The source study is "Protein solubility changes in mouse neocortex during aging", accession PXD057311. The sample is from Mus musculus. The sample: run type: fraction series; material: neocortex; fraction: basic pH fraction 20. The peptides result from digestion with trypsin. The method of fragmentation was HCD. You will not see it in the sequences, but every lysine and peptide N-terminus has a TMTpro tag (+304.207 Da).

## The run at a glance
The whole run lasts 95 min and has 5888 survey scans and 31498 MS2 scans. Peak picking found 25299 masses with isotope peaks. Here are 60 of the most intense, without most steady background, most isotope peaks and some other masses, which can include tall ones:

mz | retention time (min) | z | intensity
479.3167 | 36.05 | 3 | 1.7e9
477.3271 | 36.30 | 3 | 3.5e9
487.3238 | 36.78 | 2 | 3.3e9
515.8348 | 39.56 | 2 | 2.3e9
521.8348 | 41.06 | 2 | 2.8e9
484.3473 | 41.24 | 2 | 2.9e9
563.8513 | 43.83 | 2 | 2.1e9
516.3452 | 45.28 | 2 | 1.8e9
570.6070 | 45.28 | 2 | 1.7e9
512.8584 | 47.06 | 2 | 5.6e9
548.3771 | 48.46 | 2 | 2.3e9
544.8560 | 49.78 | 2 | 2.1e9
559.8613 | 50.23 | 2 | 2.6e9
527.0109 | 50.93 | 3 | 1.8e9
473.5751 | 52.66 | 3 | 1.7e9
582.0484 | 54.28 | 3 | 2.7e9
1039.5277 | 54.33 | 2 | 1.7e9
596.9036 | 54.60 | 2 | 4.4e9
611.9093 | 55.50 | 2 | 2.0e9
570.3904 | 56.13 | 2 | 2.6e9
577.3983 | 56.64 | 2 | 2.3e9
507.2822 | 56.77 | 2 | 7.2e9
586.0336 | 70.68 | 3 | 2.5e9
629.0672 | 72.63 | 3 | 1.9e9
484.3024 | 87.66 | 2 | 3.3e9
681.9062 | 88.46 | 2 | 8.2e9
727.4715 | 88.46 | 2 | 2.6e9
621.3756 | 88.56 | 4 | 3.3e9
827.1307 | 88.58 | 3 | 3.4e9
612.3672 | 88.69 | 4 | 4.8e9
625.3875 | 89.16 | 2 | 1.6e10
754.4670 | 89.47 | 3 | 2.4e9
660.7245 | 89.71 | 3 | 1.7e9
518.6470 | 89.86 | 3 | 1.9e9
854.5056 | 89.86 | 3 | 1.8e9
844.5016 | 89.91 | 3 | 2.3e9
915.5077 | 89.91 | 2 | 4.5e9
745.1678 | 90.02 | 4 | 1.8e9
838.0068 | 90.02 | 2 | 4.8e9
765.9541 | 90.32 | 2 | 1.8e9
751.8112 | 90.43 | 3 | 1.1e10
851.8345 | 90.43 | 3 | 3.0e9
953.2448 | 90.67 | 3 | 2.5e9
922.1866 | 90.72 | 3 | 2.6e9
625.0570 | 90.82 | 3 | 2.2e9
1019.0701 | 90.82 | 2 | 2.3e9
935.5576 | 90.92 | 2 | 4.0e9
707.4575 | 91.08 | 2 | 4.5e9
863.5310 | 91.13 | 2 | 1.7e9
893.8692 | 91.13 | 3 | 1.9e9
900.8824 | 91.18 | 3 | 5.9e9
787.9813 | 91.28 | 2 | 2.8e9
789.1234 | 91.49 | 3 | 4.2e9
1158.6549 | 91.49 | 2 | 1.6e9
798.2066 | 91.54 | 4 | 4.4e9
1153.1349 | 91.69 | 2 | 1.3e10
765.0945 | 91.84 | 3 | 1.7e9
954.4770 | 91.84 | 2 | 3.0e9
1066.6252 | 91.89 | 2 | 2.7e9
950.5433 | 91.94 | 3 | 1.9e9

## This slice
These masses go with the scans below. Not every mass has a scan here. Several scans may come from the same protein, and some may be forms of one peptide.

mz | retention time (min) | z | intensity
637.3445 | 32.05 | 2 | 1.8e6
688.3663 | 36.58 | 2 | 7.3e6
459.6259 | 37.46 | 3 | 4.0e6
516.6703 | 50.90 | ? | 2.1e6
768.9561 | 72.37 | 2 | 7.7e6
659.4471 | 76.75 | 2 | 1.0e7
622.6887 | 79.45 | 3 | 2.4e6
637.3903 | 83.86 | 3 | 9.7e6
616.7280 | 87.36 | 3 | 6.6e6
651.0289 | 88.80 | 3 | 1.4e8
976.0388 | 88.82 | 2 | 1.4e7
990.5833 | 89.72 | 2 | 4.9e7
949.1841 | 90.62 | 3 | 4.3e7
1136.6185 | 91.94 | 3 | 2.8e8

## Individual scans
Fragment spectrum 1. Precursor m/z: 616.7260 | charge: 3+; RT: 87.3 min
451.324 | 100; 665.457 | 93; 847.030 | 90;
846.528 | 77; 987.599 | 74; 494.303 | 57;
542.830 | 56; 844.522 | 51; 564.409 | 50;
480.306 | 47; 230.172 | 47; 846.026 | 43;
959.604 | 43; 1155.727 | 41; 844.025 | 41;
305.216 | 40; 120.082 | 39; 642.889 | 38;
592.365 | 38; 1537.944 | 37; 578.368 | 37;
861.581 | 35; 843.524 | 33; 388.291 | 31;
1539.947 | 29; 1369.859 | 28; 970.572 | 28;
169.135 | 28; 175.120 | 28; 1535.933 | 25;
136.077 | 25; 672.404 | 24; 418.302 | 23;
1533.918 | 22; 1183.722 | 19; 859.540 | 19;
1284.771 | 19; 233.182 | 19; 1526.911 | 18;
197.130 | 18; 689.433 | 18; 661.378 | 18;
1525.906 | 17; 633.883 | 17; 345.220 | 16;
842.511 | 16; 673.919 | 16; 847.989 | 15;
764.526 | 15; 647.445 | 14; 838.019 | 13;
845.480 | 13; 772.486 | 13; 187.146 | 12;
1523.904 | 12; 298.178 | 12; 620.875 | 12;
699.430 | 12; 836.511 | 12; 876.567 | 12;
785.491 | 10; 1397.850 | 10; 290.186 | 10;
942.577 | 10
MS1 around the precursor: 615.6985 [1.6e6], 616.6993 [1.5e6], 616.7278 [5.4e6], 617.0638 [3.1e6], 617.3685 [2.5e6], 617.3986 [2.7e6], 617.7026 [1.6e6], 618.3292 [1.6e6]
Top candidate: LRDLGQPVTLK (prob. 90%)
Source protein: Hormone-sensitive lipase (Lipe, P54310)
Assigned peaks:
451.324 | 100 <y1>; 665.457 | 93 <y3>; 847.030 | 90 <?>;
846.528 | 77 <?>; 987.599 | 74 <b6>; 494.303 | 57 <b6++>;
542.830 | 56 <b7++>; 844.522 | 51 <?>; 564.409 | 50 <y2>;
480.306 | 47 <?>; 230.172 | 47 <?>; 846.026 | 43 <?>;
959.604 | 43 <a6>; 1155.727 | 41 <a8>; 844.025 | 41 <?>;
305.216 | 40 <whole tag>; 120.082 | 39 <?>; 642.889 | 38 <b9++>;
592.365 | 38 <b8++>; 1537.944 | 37 <?>; 578.368 | 37 <?>;
861.581 | 35 <y5>; 843.524 | 33 <?>; 388.291 | 31 <?>;
1539.947 | 29 <?>; 1369.859 | 28 <a10>; 970.572 | 28 <b6-NH3>;
169.135 | 28 <PV-CO internal>; 175.120 | 28 <?>; 1535.933 | 25 <?>;
136.077 | 25 <?>; 672.404 | 24 <b3-NH3>; 418.302 | 23 <b1>;
1533.918 | 22 <?>; 1183.722 | 19 <b8>; 859.540 | 19 <b5>;
1284.771 | 19 <b9>; 233.182 | 19 <?>; 1526.911 | 18 <?>;
197.130 | 18 <PV internal>; 689.433 | 18 <b3>; 661.378 | 18 <?>;
1525.906 | 17 <?>; 633.883 | 17 <b9-H2O++>; 345.220 | 16 <b3++>;
842.511 | 16 <b5-NH3>; 673.919 | 16 <?>; 847.989 | 15 <?>;
764.526 | 15 <y4>; 647.445 | 14 <y3-H2O>; 838.019 | 13 <?>;
845.480 | 13 <?>; 772.486 | 13 <?>; 187.146 | 12 <?>;
1523.904 | 12 <?>; 298.178 | 12 <PVT internal>; 620.875 | 12 <?>;
699.430 | 12 <b10++>; 836.511 | 12 <?>; 876.567 | 12 <?>;
785.491 | 10 <b4-NH3>; 1397.850 | 10 <b10>; 290.186 | 10 <?>;
942.577 | 10 <?>

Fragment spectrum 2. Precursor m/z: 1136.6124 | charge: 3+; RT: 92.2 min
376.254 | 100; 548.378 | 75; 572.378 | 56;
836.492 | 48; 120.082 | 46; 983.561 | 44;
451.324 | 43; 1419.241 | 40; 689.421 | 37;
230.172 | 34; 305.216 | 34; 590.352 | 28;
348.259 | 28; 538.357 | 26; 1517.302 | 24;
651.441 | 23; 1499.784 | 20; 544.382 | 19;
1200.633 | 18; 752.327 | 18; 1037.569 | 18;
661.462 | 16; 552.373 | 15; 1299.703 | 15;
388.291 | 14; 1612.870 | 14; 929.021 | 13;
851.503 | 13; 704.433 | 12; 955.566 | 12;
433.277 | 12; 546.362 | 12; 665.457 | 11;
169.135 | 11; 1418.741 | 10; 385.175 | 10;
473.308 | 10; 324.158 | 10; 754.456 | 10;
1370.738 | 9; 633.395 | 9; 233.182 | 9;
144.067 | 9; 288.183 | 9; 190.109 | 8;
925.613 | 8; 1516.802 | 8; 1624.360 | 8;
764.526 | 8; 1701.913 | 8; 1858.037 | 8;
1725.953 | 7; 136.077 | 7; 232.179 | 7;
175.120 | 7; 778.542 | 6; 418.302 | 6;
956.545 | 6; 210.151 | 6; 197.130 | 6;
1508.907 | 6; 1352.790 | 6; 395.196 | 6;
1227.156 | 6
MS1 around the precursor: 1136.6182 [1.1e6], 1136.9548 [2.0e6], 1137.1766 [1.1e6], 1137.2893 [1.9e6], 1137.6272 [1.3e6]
Top candidate: APVPTGEVYFADSFDRGSLSGWILSK (prob. 90%)
Source protein: Calnexin (Canx, P35564)
Assigned peaks:
376.254 | 100 <b1>; 548.378 | 75 <?>; 572.378 | 56 <b3>;
836.492 | 48 <?>; 120.082 | 46 <imm F>; 983.561 | 44 <?>;
451.324 | 43 <y1>; 1419.241 | 40 <?>; 689.421 | 37 <?>;
230.172 | 34 <?>; 305.216 | 34 <whole tag>; 590.352 | 28 <?>;
348.259 | 28 <a1>; 538.357 | 26 <y2>; 1517.302 | 24 <y25++ isotope>;
651.441 | 23 <y3>; 1499.784 | 20 <?>; 544.382 | 19 <a3>;
1200.633 | 18 <?>; 752.327 | 18 <?>; 1037.569 | 18 <?>;
661.462 | 16 <?>; 552.373 | 15 <?>; 1299.703 | 15 <?>;
388.291 | 14 <?>; 1612.870 | 14 <?>; 929.021 | 13 <y14++>;
851.503 | 13 <?>; 704.433 | 12 <?>; 955.566 | 12 <?>;
433.277 | 12 <?>; 546.362 | 12 <?>; 665.457 | 11 <?>;
169.135 | 11 <?>; 1418.741 | 10 <y23++>; 385.175 | 10 <PTGE internal>;
473.308 | 10 <b2>; 324.158 | 10 <?>; 754.456 | 10 <y11++>;
1370.738 | 9 <?>; 633.395 | 9 <?>; 233.182 | 9 <?>;
144.067 | 9 <?>; 288.183 | 9 <?>; 190.109 | 8 <?>;
925.613 | 8 <?>; 1516.802 | 8 <y25++>; 1624.360 | 8 <?>;
764.526 | 8 <y4>; 1701.913 | 8 <?>; 1858.037 | 8 <?>;
1725.953 | 7 <?>; 136.077 | 7 <imm Y>; 232.179 | 7 <?>;
175.120 | 7 <?>; 778.542 | 6 <?>; 418.302 | 6 <?>;
956.545 | 6 <b7>; 210.151 | 6 <?>; 197.130 | 6 <?>;
1508.907 | 6 <?>; 1352.790 | 6 <?>; 395.196 | 6 <?>;
1227.156 | 6 <?>

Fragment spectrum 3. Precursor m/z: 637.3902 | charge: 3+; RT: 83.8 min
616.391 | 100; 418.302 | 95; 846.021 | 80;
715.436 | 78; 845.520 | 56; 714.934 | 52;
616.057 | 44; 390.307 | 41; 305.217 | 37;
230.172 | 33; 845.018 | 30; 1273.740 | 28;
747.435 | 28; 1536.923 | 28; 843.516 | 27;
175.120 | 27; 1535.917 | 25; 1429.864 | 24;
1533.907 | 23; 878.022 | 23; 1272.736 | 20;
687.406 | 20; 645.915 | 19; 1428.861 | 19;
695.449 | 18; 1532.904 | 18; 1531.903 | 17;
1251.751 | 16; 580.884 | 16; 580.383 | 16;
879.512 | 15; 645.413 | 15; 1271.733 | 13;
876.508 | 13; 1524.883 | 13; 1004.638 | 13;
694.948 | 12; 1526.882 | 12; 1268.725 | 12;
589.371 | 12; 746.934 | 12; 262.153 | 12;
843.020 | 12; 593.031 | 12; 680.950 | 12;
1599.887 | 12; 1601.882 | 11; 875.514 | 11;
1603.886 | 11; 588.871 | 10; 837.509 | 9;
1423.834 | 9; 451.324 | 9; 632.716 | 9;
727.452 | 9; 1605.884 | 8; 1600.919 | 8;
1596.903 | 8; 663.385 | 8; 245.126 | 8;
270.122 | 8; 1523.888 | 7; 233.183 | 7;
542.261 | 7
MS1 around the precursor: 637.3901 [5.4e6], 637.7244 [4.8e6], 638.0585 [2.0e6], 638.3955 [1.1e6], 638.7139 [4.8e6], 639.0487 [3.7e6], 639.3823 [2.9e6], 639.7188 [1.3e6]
Top candidate: LPGDKGLVLM(ox)SR (prob. 99%)
Source protein: Calnexin (Canx, P35564)
Assigned peaks:
616.391 | 100 <?>; 418.302 | 95 <b1>; 846.021 | 80 <?>;
715.436 | 78 <y11-CH4SO++ isotope>; 845.520 | 56 <?>; 714.934 | 52 <y11-CH4SO++>;
616.057 | 44 <p-CH4SO+++>; 390.307 | 41 <a1>; 305.217 | 37 <whole tag>;
230.172 | 33 <?>; 845.018 | 30 <?>; 1273.740 | 28 <?>;
747.435 | 28 <?>; 1536.923 | 28 <?>; 843.516 | 27 <?>;
175.120 | 27 <y1>; 1535.917 | 25 <?>; 1429.864 | 24 <y11-CH4SO isotope>;
1533.907 | 23 <?>; 878.022 | 23 <?>; 1272.736 | 20 <?>;
687.406 | 20 <b4>; 645.915 | 19 <b7++ isotope>; 1428.861 | 19 <y11-CH4SO>;
695.449 | 18 <b8++ isotope>; 1532.904 | 18 <?>; 1531.903 | 17 <?>;
1251.751 | 16 <?>; 580.884 | 16 <?>; 580.383 | 16 <?>;
879.512 | 15 <?>; 645.413 | 15 <b7++>; 1271.733 | 13 <?>;
876.508 | 13 <?>; 1524.883 | 13 <?>; 1004.638 | 13 <?>;
694.948 | 12 <b8++>; 1526.882 | 12 <?>; 1268.725 | 12 <?>;
589.371 | 12 <b6++ isotope>; 746.934 | 12 <y11++>; 262.153 | 12 <y2>;
843.020 | 12 <?>; 593.031 | 12 <?>; 680.950 | 12 <?>;
1599.887 | 12 <?>; 1601.882 | 11 <?>; 875.514 | 11 <?>;
1603.886 | 11 <?>; 588.871 | 10 <b6++>; 837.509 | 9 <?>;
1423.834 | 9 <?>; 451.324 | 9 <?>; 632.716 | 9 <?>;
727.452 | 9 <y7-CH4SO>; 1605.884 | 8 <?>; 1600.919 | 8 <?>;
1596.903 | 8 <?>; 663.385 | 8 <?>; 245.126 | 8 <y2-NH3>;
270.122 | 8 <?>; 1523.888 | 7 <?>; 233.183 | 7 <?>;
542.261 | 7 <?>

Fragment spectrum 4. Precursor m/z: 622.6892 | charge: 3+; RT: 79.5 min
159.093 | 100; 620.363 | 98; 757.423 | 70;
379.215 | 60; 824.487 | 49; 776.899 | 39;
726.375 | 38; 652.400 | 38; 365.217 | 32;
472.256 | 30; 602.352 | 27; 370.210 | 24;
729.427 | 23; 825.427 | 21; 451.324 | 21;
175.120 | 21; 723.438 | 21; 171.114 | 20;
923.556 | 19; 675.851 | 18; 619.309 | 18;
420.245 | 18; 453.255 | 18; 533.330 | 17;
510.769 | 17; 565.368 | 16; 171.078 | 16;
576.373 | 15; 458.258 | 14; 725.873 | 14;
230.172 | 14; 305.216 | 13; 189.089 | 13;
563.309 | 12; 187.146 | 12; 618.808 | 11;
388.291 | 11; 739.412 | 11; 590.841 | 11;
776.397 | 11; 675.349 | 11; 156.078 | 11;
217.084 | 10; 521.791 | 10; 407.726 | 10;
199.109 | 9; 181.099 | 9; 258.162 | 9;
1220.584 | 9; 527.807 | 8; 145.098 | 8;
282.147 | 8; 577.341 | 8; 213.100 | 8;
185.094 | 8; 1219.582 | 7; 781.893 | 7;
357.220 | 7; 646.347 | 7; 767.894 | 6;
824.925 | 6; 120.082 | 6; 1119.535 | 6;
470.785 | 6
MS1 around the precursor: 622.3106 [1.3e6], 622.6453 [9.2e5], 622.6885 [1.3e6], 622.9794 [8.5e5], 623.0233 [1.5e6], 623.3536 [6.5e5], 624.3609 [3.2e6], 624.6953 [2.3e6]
Top candidate: DLSHWVTASNK (prob. 99%)
Source protein: Synaptojanin-2 (Synj2, Q9D2G5)
Assigned peaks:
159.093 | 100 <imm W>; 620.363 | 98 <b3>; 757.423 | 70 <b4>;
379.215 | 60 <b4++>; 824.487 | 49 <y5>; 776.899 | 39 <?>;
726.375 | 38 <?>; 652.400 | 38 <y3>; 365.217 | 32 <?>;
472.256 | 30 <b5++>; 602.352 | 27 <b3-H2O>; 370.210 | 24 <b4-H2O++>;
729.427 | 23 <a4>; 825.427 | 21 <?>; 451.324 | 21 <y1>;
175.120 | 21 <?>; 723.438 | 21 <y4>; 171.114 | 20 <?>;
923.556 | 19 <y6>; 675.851 | 18 <?>; 619.309 | 18 <?>;
420.245 | 18 <b1>; 453.255 | 18 <?>; 533.330 | 17 <b2>;
510.769 | 17 <?>; 565.368 | 16 <y2>; 171.078 | 16 <?>;
576.373 | 15 <?>; 458.258 | 14 <?>; 725.873 | 14 <?>;
230.172 | 14 <?>; 305.216 | 13 <whole tag>; 189.089 | 13 <?>;
563.309 | 12 <b7-H2O++>; 187.146 | 12 <?>; 618.808 | 11 <?>;
388.291 | 11 <?>; 739.412 | 11 <b4-H2O>; 590.841 | 11 <?>;
776.397 | 11 <?>; 675.349 | 11 <?>; 156.078 | 11 <?>;
217.084 | 10 <?>; 521.791 | 10 <b6++>; 407.726 | 10 <?>;
199.109 | 9 <?>; 181.099 | 9 <?>; 258.162 | 9 <?>;
1220.584 | 9 <?>; 527.807 | 8 <?>; 145.098 | 8 <?>;
282.147 | 8 <?>; 577.341 | 8 <?>; 213.100 | 8 <?>;
185.094 | 8 <?>; 1219.582 | 7 <?>; 781.893 | 7 <?>;
357.220 | 7 <?>; 646.347 | 7 <?>; 767.894 | 6 <?>;
824.925 | 6 <?>; 120.082 | 6 <?>; 1119.535 | 6 <?>;
470.785 | 6 <?>

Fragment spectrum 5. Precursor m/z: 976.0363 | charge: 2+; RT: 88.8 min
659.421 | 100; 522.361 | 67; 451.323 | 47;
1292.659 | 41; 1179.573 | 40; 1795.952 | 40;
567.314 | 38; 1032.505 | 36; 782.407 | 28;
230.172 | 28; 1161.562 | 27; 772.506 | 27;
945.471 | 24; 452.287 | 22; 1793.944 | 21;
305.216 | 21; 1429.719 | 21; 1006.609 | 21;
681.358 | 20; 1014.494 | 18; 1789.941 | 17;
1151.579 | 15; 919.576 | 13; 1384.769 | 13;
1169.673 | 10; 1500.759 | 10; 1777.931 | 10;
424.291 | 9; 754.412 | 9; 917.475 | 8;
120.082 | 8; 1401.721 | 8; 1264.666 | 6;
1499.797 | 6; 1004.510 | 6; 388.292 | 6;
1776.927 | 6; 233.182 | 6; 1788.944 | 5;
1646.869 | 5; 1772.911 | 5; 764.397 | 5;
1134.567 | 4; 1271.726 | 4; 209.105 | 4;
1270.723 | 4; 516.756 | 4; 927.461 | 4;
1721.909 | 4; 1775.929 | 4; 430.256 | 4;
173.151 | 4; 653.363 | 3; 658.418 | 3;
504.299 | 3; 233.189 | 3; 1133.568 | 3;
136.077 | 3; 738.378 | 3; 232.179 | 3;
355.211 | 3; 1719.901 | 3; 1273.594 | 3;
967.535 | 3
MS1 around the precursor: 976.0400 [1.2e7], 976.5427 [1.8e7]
Top candidate: FDNTYSFIHAK (prob. 99%)
Source protein: SEC14-like protein 2 (Sec14l2, Q99J08)
Assigned peaks:
659.421 | 100 <y3>; 522.361 | 67 <y2>; 451.323 | 47 <y1>;
1292.659 | 41 <b8>; 1179.573 | 40 <b7>; 1795.952 | 40 <?>;
567.314 | 38 <b2>; 1032.505 | 36 <b6>; 782.407 | 28 <b4>;
230.172 | 28 <?>; 1161.562 | 27 <b7-H2O>; 772.506 | 27 <y4>;
945.471 | 24 <b5>; 452.287 | 22 <b1>; 1793.944 | 21 <?>;
305.216 | 21 <whole tag>; 1429.719 | 21 <b9>; 1006.609 | 21 <y6>;
681.358 | 20 <b3>; 1014.494 | 18 <b6-H2O>; 1789.941 | 17 <?>;
1151.579 | 15 <a7>; 919.576 | 13 <y5>; 1384.769 | 13 <y9>;
1169.673 | 10 <y7>; 1500.759 | 10 <b10>; 1777.931 | 10 <?>;
424.291 | 9 <a1>; 754.412 | 9 <a4>; 917.475 | 8 <a5>;
120.082 | 8 <imm F>; 1401.721 | 8 <a9>; 1264.666 | 6 <a8>;
1499.797 | 6 <y10>; 1004.510 | 6 <a6>; 388.292 | 6 <?>;
1776.927 | 6 <?>; 233.182 | 6 <?>; 1788.944 | 5 <?>;
1646.869 | 5 <?>; 1772.911 | 5 <?>; 764.397 | 5 <b4-H2O>;
1134.567 | 4 <?>; 1271.726 | 4 <y8 isotope>; 209.105 | 4 <HA internal>;
1270.723 | 4 <y8>; 516.756 | 4 <?>; 927.461 | 4 <b5-H2O>;
1721.909 | 4 <?>; 1775.929 | 4 <?>; 430.256 | 4 <?>;
173.151 | 4 <?>; 653.363 | 3 <a3>; 658.418 | 3 <?>;
504.299 | 3 <?>; 233.189 | 3 <?>; 1133.568 | 3 <?>;
136.077 | 3 <imm Y>; 738.378 | 3 <?>; 232.179 | 3 <?>;
355.211 | 3 <?>; 1719.901 | 3 <?>; 1273.594 | 3 <?>;
967.535 | 3 <p-NH3++>

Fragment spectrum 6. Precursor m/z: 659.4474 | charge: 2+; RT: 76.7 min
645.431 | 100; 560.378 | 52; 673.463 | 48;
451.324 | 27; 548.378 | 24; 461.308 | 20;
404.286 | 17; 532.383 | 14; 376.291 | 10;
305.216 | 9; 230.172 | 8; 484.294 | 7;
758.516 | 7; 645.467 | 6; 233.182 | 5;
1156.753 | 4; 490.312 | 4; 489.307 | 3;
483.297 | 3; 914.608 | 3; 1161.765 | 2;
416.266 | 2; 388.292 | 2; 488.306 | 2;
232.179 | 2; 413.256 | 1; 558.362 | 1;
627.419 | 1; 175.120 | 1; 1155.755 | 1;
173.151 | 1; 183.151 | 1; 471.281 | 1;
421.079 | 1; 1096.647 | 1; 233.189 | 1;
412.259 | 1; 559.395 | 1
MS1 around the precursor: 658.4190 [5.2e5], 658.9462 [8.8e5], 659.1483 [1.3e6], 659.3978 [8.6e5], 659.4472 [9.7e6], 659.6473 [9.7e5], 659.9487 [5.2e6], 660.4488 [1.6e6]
Top candidate: VGVIPPK (prob. 98%)
Source protein: Ubiquitin carboxyl-terminal hydrolase 12 (Usp12, Q9D9M2) (or a close relative)
Assigned peaks:
645.431 | 100 <y3>; 560.378 | 52 <b3>; 673.463 | 48 <b4>;
451.324 | 27 <y1>; 548.378 | 24 <y2>; 461.308 | 20 <b2>;
404.286 | 17 <b1>; 532.383 | 14 <a3>; 376.291 | 10 <a1>;
305.216 | 9 <whole tag>; 230.172 | 8 <?>; 484.294 | 7 <?>;
758.516 | 7 <y4>; 645.467 | 6 <a4>; 233.182 | 5 <?>;
1156.753 | 4 <?>; 490.312 | 4 <?>; 489.307 | 3 <?>;
483.297 | 3 <?>; 914.608 | 3 <y6>; 1161.765 | 2 <?>;
416.266 | 2 <?>; 388.292 | 2 <?>; 488.306 | 2 <?>;
232.179 | 2 <?>; 413.256 | 1 <?>; 558.362 | 1 <?>;
627.419 | 1 <y3-H2O>; 175.120 | 1 <?>; 1155.755 | 1 <?>;
173.151 | 1 <?>; 183.151 | 1 <?>; 471.281 | 1 <?>;
421.079 | 1 <?>; 1096.647 | 1 <?>; 233.189 | 1 <?>;
412.259 | 1 <?>; 559.395 | 1 <?>

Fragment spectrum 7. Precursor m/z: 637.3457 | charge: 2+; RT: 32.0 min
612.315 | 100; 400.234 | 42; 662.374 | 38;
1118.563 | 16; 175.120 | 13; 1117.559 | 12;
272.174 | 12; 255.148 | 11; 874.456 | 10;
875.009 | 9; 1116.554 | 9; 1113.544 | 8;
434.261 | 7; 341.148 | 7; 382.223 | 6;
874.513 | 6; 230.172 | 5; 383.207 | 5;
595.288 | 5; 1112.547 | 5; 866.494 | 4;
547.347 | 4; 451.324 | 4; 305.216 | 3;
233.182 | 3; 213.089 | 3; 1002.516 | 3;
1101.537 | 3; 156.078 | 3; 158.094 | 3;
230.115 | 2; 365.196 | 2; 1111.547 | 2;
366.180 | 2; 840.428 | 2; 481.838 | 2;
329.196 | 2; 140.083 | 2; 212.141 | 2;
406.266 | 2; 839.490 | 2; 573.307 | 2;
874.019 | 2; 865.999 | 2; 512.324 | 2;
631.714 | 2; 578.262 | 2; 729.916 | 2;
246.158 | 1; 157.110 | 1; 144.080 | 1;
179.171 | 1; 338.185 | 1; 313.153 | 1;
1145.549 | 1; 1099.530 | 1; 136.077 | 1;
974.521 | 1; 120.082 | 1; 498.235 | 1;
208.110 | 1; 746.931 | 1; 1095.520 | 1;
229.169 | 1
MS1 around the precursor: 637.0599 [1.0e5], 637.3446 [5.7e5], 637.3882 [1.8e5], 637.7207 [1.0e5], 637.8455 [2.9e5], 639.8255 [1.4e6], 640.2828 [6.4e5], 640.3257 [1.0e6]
Top candidate: ELDPDQPR (prob. 99%)
Source protein: Integrator complex subunit 6 (Ints6, Q6PCM2)
Assigned peaks:
612.315 | 100 <y5>; 400.234 | 42 <y3>; 662.374 | 38 <b3>;
1118.563 | 16 <?>; 175.120 | 13 <y1>; 1117.559 | 12 <?>;
272.174 | 12 <y2>; 255.148 | 11 <y2-NH3>; 874.456 | 10 <b5>;
875.009 | 9 <?>; 1116.554 | 9 <?>; 1113.544 | 8 <?>;
434.261 | 7 <b1>; 341.148 | 7 <PDQ internal>; 382.223 | 6 <y3-H2O>;
874.513 | 6 <?>; 230.172 | 5 <?>; 383.207 | 5 <y3-NH3>;
595.288 | 5 <y5-NH3>; 1112.547 | 5 <?>; 866.494 | 4 <?>;
547.347 | 4 <b2>; 451.324 | 4 <?>; 305.216 | 3 <whole tag>;
233.182 | 3 <?>; 213.089 | 3 <DP internal>; 1002.516 | 3 <b6>;
1101.537 | 3 <?>; 156.078 | 3 <?>; 158.094 | 3 <y1-NH3>;
230.115 | 2 <?>; 365.196 | 2 <?>; 1111.547 | 2 <?>;
366.180 | 2 <?>; 840.428 | 2 <y7>; 481.838 | 2 <?>;
329.196 | 2 <?>; 140.083 | 2 <?>; 212.141 | 2 <?>;
406.266 | 2 <a1>; 839.490 | 2 <?>; 573.307 | 2 <?>;
874.019 | 2 <?>; 865.999 | 2 <?>; 512.324 | 2 <?>;
631.714 | 2 <?>; 578.262 | 2 <?>; 729.916 | 2 <?>;
246.158 | 1 <?>; 157.110 | 1 <y1-H2O>; 144.080 | 1 <?>;
179.171 | 1 <?>; 338.185 | 1 <?>; 313.153 | 1 <?>;
1145.549 | 1 <?>; 1099.530 | 1 <?>; 136.077 | 1 <?>;
974.521 | 1 <a6>; 120.082 | 1 <?>; 498.235 | 1 <y4-NH3>;
208.110 | 1 <?>; 746.931 | 1 <?>; 1095.520 | 1 <?>;
229.169 | 1 <?>

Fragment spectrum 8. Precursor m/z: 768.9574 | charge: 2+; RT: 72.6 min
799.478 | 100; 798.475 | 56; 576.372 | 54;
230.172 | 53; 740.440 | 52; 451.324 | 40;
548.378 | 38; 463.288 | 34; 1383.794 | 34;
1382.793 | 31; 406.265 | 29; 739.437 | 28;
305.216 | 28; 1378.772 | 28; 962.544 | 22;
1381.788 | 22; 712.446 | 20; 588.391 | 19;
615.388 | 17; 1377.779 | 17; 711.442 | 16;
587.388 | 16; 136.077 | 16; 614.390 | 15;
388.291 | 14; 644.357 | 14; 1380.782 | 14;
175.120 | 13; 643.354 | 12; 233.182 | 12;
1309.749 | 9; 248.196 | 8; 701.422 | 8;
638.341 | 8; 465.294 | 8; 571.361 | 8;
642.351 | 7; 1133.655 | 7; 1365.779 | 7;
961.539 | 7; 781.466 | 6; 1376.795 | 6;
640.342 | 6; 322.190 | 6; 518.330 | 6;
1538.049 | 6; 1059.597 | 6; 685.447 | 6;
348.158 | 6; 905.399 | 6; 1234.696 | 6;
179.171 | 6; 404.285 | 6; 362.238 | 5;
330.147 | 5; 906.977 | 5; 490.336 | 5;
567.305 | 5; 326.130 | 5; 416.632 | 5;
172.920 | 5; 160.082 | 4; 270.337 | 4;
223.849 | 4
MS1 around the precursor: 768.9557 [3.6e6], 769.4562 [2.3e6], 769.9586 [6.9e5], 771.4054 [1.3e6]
Top candidate: TGLYPSYK (prob. 99%)
Source protein: Alpha-(1,6)-fucosyltransferase (Fut8, Q9WTS2)
Assigned peaks:
799.478 | 100 <?>; 798.475 | 56 <y4>; 576.372 | 54 <b3>;
230.172 | 53 <?>; 740.440 | 52 <?>; 451.324 | 40 <y1>;
548.378 | 38 <a3>; 463.288 | 34 <b2>; 1383.794 | 34 <?>;
1382.793 | 31 <?>; 406.265 | 29 <b1>; 739.437 | 28 <b4>;
305.216 | 28 <whole tag>; 1378.772 | 28 <?>; 962.544 | 22 <?>;
1381.788 | 22 <?>; 712.446 | 20 <?>; 588.391 | 19 <?>;
615.388 | 17 <?>; 1377.779 | 17 <?>; 711.442 | 16 <a4>;
587.388 | 16 <?>; 136.077 | 16 <imm Y>; 614.390 | 15 <y2>;
388.291 | 14 <?>; 644.357 | 14 <?>; 1380.782 | 14 <?>;
175.120 | 13 <?>; 643.354 | 12 <?>; 233.182 | 12 <?>;
1309.749 | 9 <?>; 248.196 | 8 <?>; 701.422 | 8 <y3>;
638.341 | 8 <?>; 465.294 | 8 <?>; 571.361 | 8 <?>;
642.351 | 7 <?>; 1133.655 | 7 <?>; 1365.779 | 7 <?>;
961.539 | 7 <y5>; 781.466 | 6 <?>; 1376.795 | 6 <?>;
640.342 | 6 <?>; 322.190 | 6 <?>; 518.330 | 6 <?>;
1538.049 | 6 <?>; 1059.597 | 6 <?>; 685.447 | 6 <?>;
348.158 | 6 <YPS internal>; 905.399 | 6 <?>; 1234.696 | 6 <?>;
179.171 | 6 <?>; 404.285 | 6 <?>; 362.238 | 5 <?>;
330.147 | 5 <YPS-H2O internal>; 906.977 | 5 <?>; 490.336 | 5 <?>;
567.305 | 5 <?>; 326.130 | 5 <?>; 416.632 | 5 <?>;
172.920 | 5 <?>; 160.082 | 4 <?>; 270.337 | 4 <?>;
223.849 | 4 <?>

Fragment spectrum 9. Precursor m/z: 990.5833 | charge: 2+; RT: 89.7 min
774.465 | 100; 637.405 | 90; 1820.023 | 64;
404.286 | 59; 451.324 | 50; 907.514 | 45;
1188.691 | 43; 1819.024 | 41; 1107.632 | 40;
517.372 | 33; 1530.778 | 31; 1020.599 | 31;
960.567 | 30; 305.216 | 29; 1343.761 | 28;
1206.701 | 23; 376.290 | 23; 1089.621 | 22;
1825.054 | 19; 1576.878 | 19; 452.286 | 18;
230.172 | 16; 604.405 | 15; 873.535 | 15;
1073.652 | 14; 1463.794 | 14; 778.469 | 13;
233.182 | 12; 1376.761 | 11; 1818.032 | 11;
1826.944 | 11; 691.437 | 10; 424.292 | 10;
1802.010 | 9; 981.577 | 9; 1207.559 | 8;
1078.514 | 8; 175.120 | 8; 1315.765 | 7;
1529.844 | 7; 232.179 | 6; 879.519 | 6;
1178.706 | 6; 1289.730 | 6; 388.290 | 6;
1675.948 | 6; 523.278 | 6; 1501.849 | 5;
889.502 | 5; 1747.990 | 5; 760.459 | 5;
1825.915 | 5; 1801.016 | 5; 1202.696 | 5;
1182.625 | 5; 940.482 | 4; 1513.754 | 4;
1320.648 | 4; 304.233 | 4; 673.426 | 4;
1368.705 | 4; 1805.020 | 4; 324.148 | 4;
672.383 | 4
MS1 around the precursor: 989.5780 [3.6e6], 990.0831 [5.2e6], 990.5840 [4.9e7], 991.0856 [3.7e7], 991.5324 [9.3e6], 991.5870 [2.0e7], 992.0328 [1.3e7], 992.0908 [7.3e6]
Top candidate: VLSSSEISVHWK (prob. 99%)
Source protein: Contactin-1 (Cntn1, P12960)
Assigned peaks:
774.465 | 100 <y3>; 637.405 | 90 <y2>; 1820.023 | 64 <?>;
404.286 | 59 <b1>; 451.324 | 50 <y1>; 907.514 | 45 <b6>;
1188.691 | 43 <b9-H2O>; 1819.024 | 41 <?>; 1107.632 | 40 <b8>;
517.372 | 33 <b2>; 1530.778 | 31 <?>; 1020.599 | 31 <b7>;
960.567 | 30 <y5>; 305.216 | 29 <whole tag>; 1343.761 | 28 <b10>;
1206.701 | 23 <b9>; 376.290 | 23 <a1>; 1089.621 | 22 <b8-H2O>;
1825.054 | 19 <?>; 1576.878 | 19 <y11>; 452.286 | 18 <?>;
230.172 | 16 <?>; 604.405 | 15 <b3>; 873.535 | 15 <y4>;
1073.652 | 14 <y6>; 1463.794 | 14 <y10>; 778.469 | 13 <b5>;
233.182 | 12 <?>; 1376.761 | 11 <y9>; 1818.032 | 11 <?>;
1826.944 | 11 <?>; 691.437 | 10 <b4>; 424.292 | 10 <?>;
1802.010 | 9 <?>; 981.577 | 9 <p-H2O++>; 1207.559 | 8 <?>;
1078.514 | 8 <?>; 175.120 | 8 <?>; 1315.765 | 7 <a10>;
1529.844 | 7 <b11>; 232.179 | 6 <?>; 879.519 | 6 <a6>;
1178.706 | 6 <a9>; 1289.730 | 6 <y8>; 388.290 | 6 <?>;
1675.948 | 6 <?>; 523.278 | 6 <?>; 1501.849 | 5 <a11>;
889.502 | 5 <b6-H2O>; 1747.990 | 5 <?>; 760.459 | 5 <b5-H2O>;
1825.915 | 5 <?>; 1801.016 | 5 <?>; 1202.696 | 5 <y7>;
1182.625 | 5 <?>; 940.482 | 4 <?>; 1513.754 | 4 <?>;
1320.648 | 4 <?>; 304.233 | 4 <?>; 673.426 | 4 <b4-H2O>;
1368.705 | 4 <?>; 1805.020 | 4 <?>; 324.148 | 4 <HW internal>;
672.383 | 4 <b10++>
Likely co-fragmented peptide: FPLIEQTYYPNHR, 2+, precursor 991.54. Ions: 175.120: y1, 523.278: y4, 1078.514: y8, 1207.559: y9, 1320.648: y10, 1530.778: y12

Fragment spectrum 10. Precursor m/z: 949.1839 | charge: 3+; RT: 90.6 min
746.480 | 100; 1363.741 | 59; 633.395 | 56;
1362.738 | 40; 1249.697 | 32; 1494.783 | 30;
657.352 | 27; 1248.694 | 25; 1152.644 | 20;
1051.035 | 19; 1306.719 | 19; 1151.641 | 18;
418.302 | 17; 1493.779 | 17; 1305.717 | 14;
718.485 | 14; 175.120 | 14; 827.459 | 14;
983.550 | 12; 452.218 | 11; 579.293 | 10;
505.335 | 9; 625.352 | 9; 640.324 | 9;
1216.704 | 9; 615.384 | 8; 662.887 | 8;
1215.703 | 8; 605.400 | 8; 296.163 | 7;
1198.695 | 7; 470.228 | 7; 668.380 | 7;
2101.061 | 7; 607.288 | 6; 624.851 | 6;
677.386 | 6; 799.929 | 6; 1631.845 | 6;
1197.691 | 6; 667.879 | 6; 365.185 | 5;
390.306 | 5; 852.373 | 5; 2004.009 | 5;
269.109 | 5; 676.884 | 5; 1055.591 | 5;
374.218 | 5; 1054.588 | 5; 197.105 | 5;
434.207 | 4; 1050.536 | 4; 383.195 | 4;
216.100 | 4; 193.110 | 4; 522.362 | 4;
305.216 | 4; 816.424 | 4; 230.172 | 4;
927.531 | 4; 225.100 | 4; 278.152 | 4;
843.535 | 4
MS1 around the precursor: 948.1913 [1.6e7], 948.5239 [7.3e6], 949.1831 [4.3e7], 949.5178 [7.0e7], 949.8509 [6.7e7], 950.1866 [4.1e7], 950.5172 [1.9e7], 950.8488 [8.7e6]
Top candidate: LSQLPPTSSHMGGPPAGVGLPWAQR (prob. 99%)
Source protein: IQ motif and SEC7 domain-containing protein 2 (Iqsec2, Q5DU25)
Assigned peaks:
746.480 | 100 <b4>; 1363.741 | 59 <y14 isotope>; 633.395 | 56 <b3>;
1362.738 | 40 <y14>; 1249.697 | 32 <y12 isotope>; 1494.783 | 30 <y15 isotope>;
657.352 | 27 <y5>; 1248.694 | 25 <y12>; 1152.644 | 20 <y11 isotope>;
1051.035 | 19 <?>; 1306.719 | 19 <y13 isotope>; 1151.641 | 18 <y11>;
418.302 | 17 <b1>; 1493.779 | 17 <y15>; 1305.717 | 14 <y13>;
718.485 | 14 <a4>; 175.120 | 14 <y1>; 827.459 | 14 <y7>;
983.550 | 12 <y9>; 452.218 | 11 <?>; 579.293 | 10 <?>;
505.335 | 9 <b2>; 625.352 | 9 <y12++ isotope>; 640.324 | 9 <y5-NH3>;
1216.704 | 9 <b9 isotope>; 615.384 | 8 <b3-H2O>; 662.887 | 8 <?>;
1215.703 | 8 <b9>; 605.400 | 8 <a3>; 296.163 | 7 <PPT internal>;
1198.695 | 7 <b9-H2O isotope>; 470.228 | 7 <PPTSS internal>; 668.380 | 7 <b10-H2O++ isotope>;
2101.061 | 7 <?>; 607.288 | 6 <PPTSSH internal>; 624.851 | 6 <y12++>;
677.386 | 6 <b10++ isotope>; 799.929 | 6 <?>; 1631.845 | 6 <?>;
1197.691 | 6 <b9-H2O>; 667.879 | 6 <b10-H2O++>; 365.185 | 5 <?>;
390.306 | 5 <a1>; 852.373 | 5 <?>; 2004.009 | 5 <?>;
269.109 | 5 <HM internal>; 676.884 | 5 <b10++>; 1055.591 | 5 <y10 isotope>;
374.218 | 5 <y3>; 1054.588 | 5 <y10>; 197.105 | 5 <SH-CO internal>;
434.207 | 4 <?>; 1050.536 | 4 <y21++>; 383.195 | 4 <PPTS internal>;
216.100 | 4 <SQ internal>; 193.110 | 4 <?>; 522.362 | 4 <?>;
305.216 | 4 <whole tag>; 816.424 | 4 <?>; 230.172 | 4 <?>;
927.531 | 4 <?>; 225.100 | 4 <SH internal>; 278.152 | 4 <PPT-H2O internal>;
843.535 | 4 <b5>

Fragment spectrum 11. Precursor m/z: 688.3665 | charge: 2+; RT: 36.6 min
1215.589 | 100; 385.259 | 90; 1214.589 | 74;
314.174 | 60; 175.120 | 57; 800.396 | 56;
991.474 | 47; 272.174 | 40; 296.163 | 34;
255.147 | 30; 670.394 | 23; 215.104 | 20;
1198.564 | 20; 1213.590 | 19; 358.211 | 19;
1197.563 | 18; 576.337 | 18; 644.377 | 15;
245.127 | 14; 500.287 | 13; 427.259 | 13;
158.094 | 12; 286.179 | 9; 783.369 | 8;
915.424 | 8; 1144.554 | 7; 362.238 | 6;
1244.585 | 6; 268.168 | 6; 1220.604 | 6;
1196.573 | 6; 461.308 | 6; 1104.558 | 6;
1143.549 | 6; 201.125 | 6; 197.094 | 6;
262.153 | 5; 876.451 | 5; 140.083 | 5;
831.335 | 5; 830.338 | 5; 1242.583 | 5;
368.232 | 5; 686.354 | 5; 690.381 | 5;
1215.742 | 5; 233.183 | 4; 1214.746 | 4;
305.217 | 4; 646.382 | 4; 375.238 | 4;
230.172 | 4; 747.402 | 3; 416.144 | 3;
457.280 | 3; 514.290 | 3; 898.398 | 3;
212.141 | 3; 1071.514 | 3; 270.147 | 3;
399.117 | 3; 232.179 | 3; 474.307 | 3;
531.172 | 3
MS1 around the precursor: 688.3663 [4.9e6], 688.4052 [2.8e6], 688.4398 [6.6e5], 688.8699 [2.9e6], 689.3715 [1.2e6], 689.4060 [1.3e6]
Top candidate: GVDNGEDIPR (prob. 99%)
Source protein: IQ motif and SEC7 domain-containing protein 2 (Iqsec2, Q5DU25)
Assigned peaks:
1215.589 | 100 <?>; 385.259 | 90 <y3>; 1214.589 | 74 <?>;
314.174 | 60 <?>; 175.120 | 57 <y1>; 800.396 | 56 <y7>;
991.474 | 47 <b7>; 272.174 | 40 <y2>; 296.163 | 34 <?>;
255.147 | 30 <y2-NH3>; 670.394 | 23 <?>; 215.104 | 20 <VD internal>;
1198.564 | 20 <?>; 1213.590 | 19 <?>; 358.211 | 19 <?>;
1197.563 | 18 <?>; 576.337 | 18 <b3>; 644.377 | 15 <?>;
245.127 | 14 <?>; 500.287 | 13 <y4>; 427.259 | 13 <?>;
158.094 | 12 <y1-NH3>; 286.179 | 9 <?>; 783.369 | 8 <y7-NH3>;
915.424 | 8 <y8>; 1144.554 | 7 <?>; 362.238 | 6 <b1>;
1244.585 | 6 <?>; 268.168 | 6 <?>; 1220.604 | 6 <?>;
1196.573 | 6 <?>; 461.308 | 6 <b2>; 1104.558 | 6 <b8>;
1143.549 | 6 <?>; 201.125 | 6 <?>; 197.094 | 6 <?>;
262.153 | 5 <?>; 876.451 | 5 <b6>; 140.083 | 5 <?>;
831.335 | 5 <?>; 830.338 | 5 <?>; 1242.583 | 5 <?>;
368.232 | 5 <y3-NH3>; 686.354 | 5 <y6>; 690.381 | 5 <b4>;
1215.742 | 5 <?>; 233.183 | 4 <?>; 1214.746 | 4 <?>;
305.217 | 4 <whole tag>; 646.382 | 4 <?>; 375.238 | 4 <?>;
230.172 | 4 <?>; 747.402 | 3 <b5>; 416.144 | 3 <DNGE internal>;
457.280 | 3 <?>; 514.290 | 3 <?>; 898.398 | 3 <y8-NH3>;
212.141 | 3 <?>; 1071.514 | 3 <?>; 270.147 | 3 <?>;
399.117 | 3 <?>; 232.179 | 3 <?>; 474.307 | 3 <?>;
531.172 | 3 <?>

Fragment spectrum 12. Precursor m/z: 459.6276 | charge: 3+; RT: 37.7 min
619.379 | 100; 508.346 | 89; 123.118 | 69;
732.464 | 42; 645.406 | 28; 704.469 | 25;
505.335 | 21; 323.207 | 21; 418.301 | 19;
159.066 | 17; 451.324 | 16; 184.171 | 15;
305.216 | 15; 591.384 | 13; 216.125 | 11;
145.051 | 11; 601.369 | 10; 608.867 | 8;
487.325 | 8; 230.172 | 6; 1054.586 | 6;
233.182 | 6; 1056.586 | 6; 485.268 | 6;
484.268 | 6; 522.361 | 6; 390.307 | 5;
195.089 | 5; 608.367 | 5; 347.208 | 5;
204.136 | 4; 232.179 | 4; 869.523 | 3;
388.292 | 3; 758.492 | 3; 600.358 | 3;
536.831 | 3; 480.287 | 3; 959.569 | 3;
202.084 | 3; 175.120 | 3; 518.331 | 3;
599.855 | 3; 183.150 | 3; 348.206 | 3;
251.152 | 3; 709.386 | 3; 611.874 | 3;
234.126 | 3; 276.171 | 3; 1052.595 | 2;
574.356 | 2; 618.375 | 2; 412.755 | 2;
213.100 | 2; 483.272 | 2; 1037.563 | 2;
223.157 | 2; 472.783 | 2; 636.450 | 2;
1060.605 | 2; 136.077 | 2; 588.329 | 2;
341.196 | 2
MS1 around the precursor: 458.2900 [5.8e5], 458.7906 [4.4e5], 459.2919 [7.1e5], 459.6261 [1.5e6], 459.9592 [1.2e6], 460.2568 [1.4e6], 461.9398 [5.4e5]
Top candidate: LSNLHGK (prob. 90%)
Source protein: WD repeat-containing protein 43 (Wdr43, Q6ZQL4)
Assigned peaks:
619.379 | 100 <b3>; 508.346 | 89 <y2>; 123.118 | 69 <?>;
732.464 | 42 <b4>; 645.406 | 28 <y3>; 704.469 | 25 <a4>;
505.335 | 21 <b2>; 323.207 | 21 <y3++>; 418.301 | 19 <b1>;
159.066 | 17 <?>; 451.324 | 16 <y1>; 184.171 | 15 <?>;
305.216 | 15 <whole tag>; 591.384 | 13 <a3>; 216.125 | 11 <?>;
145.051 | 11 <?>; 601.369 | 10 <b3-H2O>; 608.867 | 8 <?>;
487.325 | 8 <b2-H2O>; 230.172 | 6 <?>; 1054.586 | 6 <?>;
233.182 | 6 <?>; 1056.586 | 6 <?>; 485.268 | 6 <?>;
484.268 | 6 <?>; 522.361 | 6 <?>; 390.307 | 5 <a1>;
195.089 | 5 <HG internal>; 608.367 | 5 <?>; 347.208 | 5 <?>;
204.136 | 4 <?>; 232.179 | 4 <?>; 869.523 | 3 <b5>;
388.292 | 3 <?>; 758.492 | 3 <y4>; 600.358 | 3 <?>;
536.831 | 3 <?>; 480.287 | 3 <y6++>; 959.569 | 3 <y6>;
202.084 | 3 <SN internal>; 175.120 | 3 <?>; 518.331 | 3 <?>;
599.855 | 3 <?>; 183.150 | 3 <?>; 348.206 | 3 <?>;
251.152 | 3 <LH internal>; 709.386 | 3 <?>; 611.874 | 3 <?>;
234.126 | 3 <?>; 276.171 | 3 <?>; 1052.595 | 2 <?>;
574.356 | 2 <?>; 618.375 | 2 <?>; 412.755 | 2 <?>;
213.100 | 2 <?>; 483.272 | 2 <?>; 1037.563 | 2 <?>;
223.157 | 2 <LH-CO internal>; 472.783 | 2 <?>; 636.450 | 2 <?>;
1060.605 | 2 <?>; 136.077 | 2 <?>; 588.329 | 2 <?>;
341.196 | 2 <?>

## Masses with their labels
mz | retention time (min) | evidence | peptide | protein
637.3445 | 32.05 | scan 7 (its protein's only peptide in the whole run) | ELDPDQPR | Ints6 (rests on one peptide)
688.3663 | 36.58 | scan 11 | GVDNGEDIPR | Iqsec2
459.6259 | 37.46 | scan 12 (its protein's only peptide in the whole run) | LSNLHGK | Wdr43 (rests on one peptide)
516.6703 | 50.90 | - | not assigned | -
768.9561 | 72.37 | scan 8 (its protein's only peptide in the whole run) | TGLYPSYK | Fut8 (rests on one peptide)
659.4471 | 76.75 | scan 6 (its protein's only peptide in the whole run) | VGVIPPK | Usp12 (or a close relative) (rests on one peptide)
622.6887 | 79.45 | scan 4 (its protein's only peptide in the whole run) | DLSHWVTASNK | Synj2 (rests on one peptide)
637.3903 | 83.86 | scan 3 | LPGDKGLVLM(ox)SR | Canx
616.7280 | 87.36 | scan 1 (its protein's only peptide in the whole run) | LRDLGQPVTLK | Lipe (rests on one peptide)
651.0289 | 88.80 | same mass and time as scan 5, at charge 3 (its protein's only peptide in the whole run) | FDNTYSFIHAK | Sec14l2 (rests on one peptide)
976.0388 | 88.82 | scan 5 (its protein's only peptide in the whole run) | FDNTYSFIHAK | Sec14l2 (rests on one peptide)
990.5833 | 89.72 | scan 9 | VLSSSEISVHWK | Cntn1
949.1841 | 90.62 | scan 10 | LSQLPPTSSHMGGPPAGVGLPWAQR | Iqsec2
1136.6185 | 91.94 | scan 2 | APVPTGEVYFADSFDRGSLSGWILSK | Canx

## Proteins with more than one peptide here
- Scans 2 and 3: 2 peptides of Calnexin (Canx, P35564). These scans cover residues 63-88 and 115-126 of its 591 residues.
- Scans 10 and 11: 2 peptides of IQ motif and SEC7 domain-containing protein 2 (Iqsec2, Q5DU25). These scans cover residues 261-285 and 907-916 of its 1478 residues.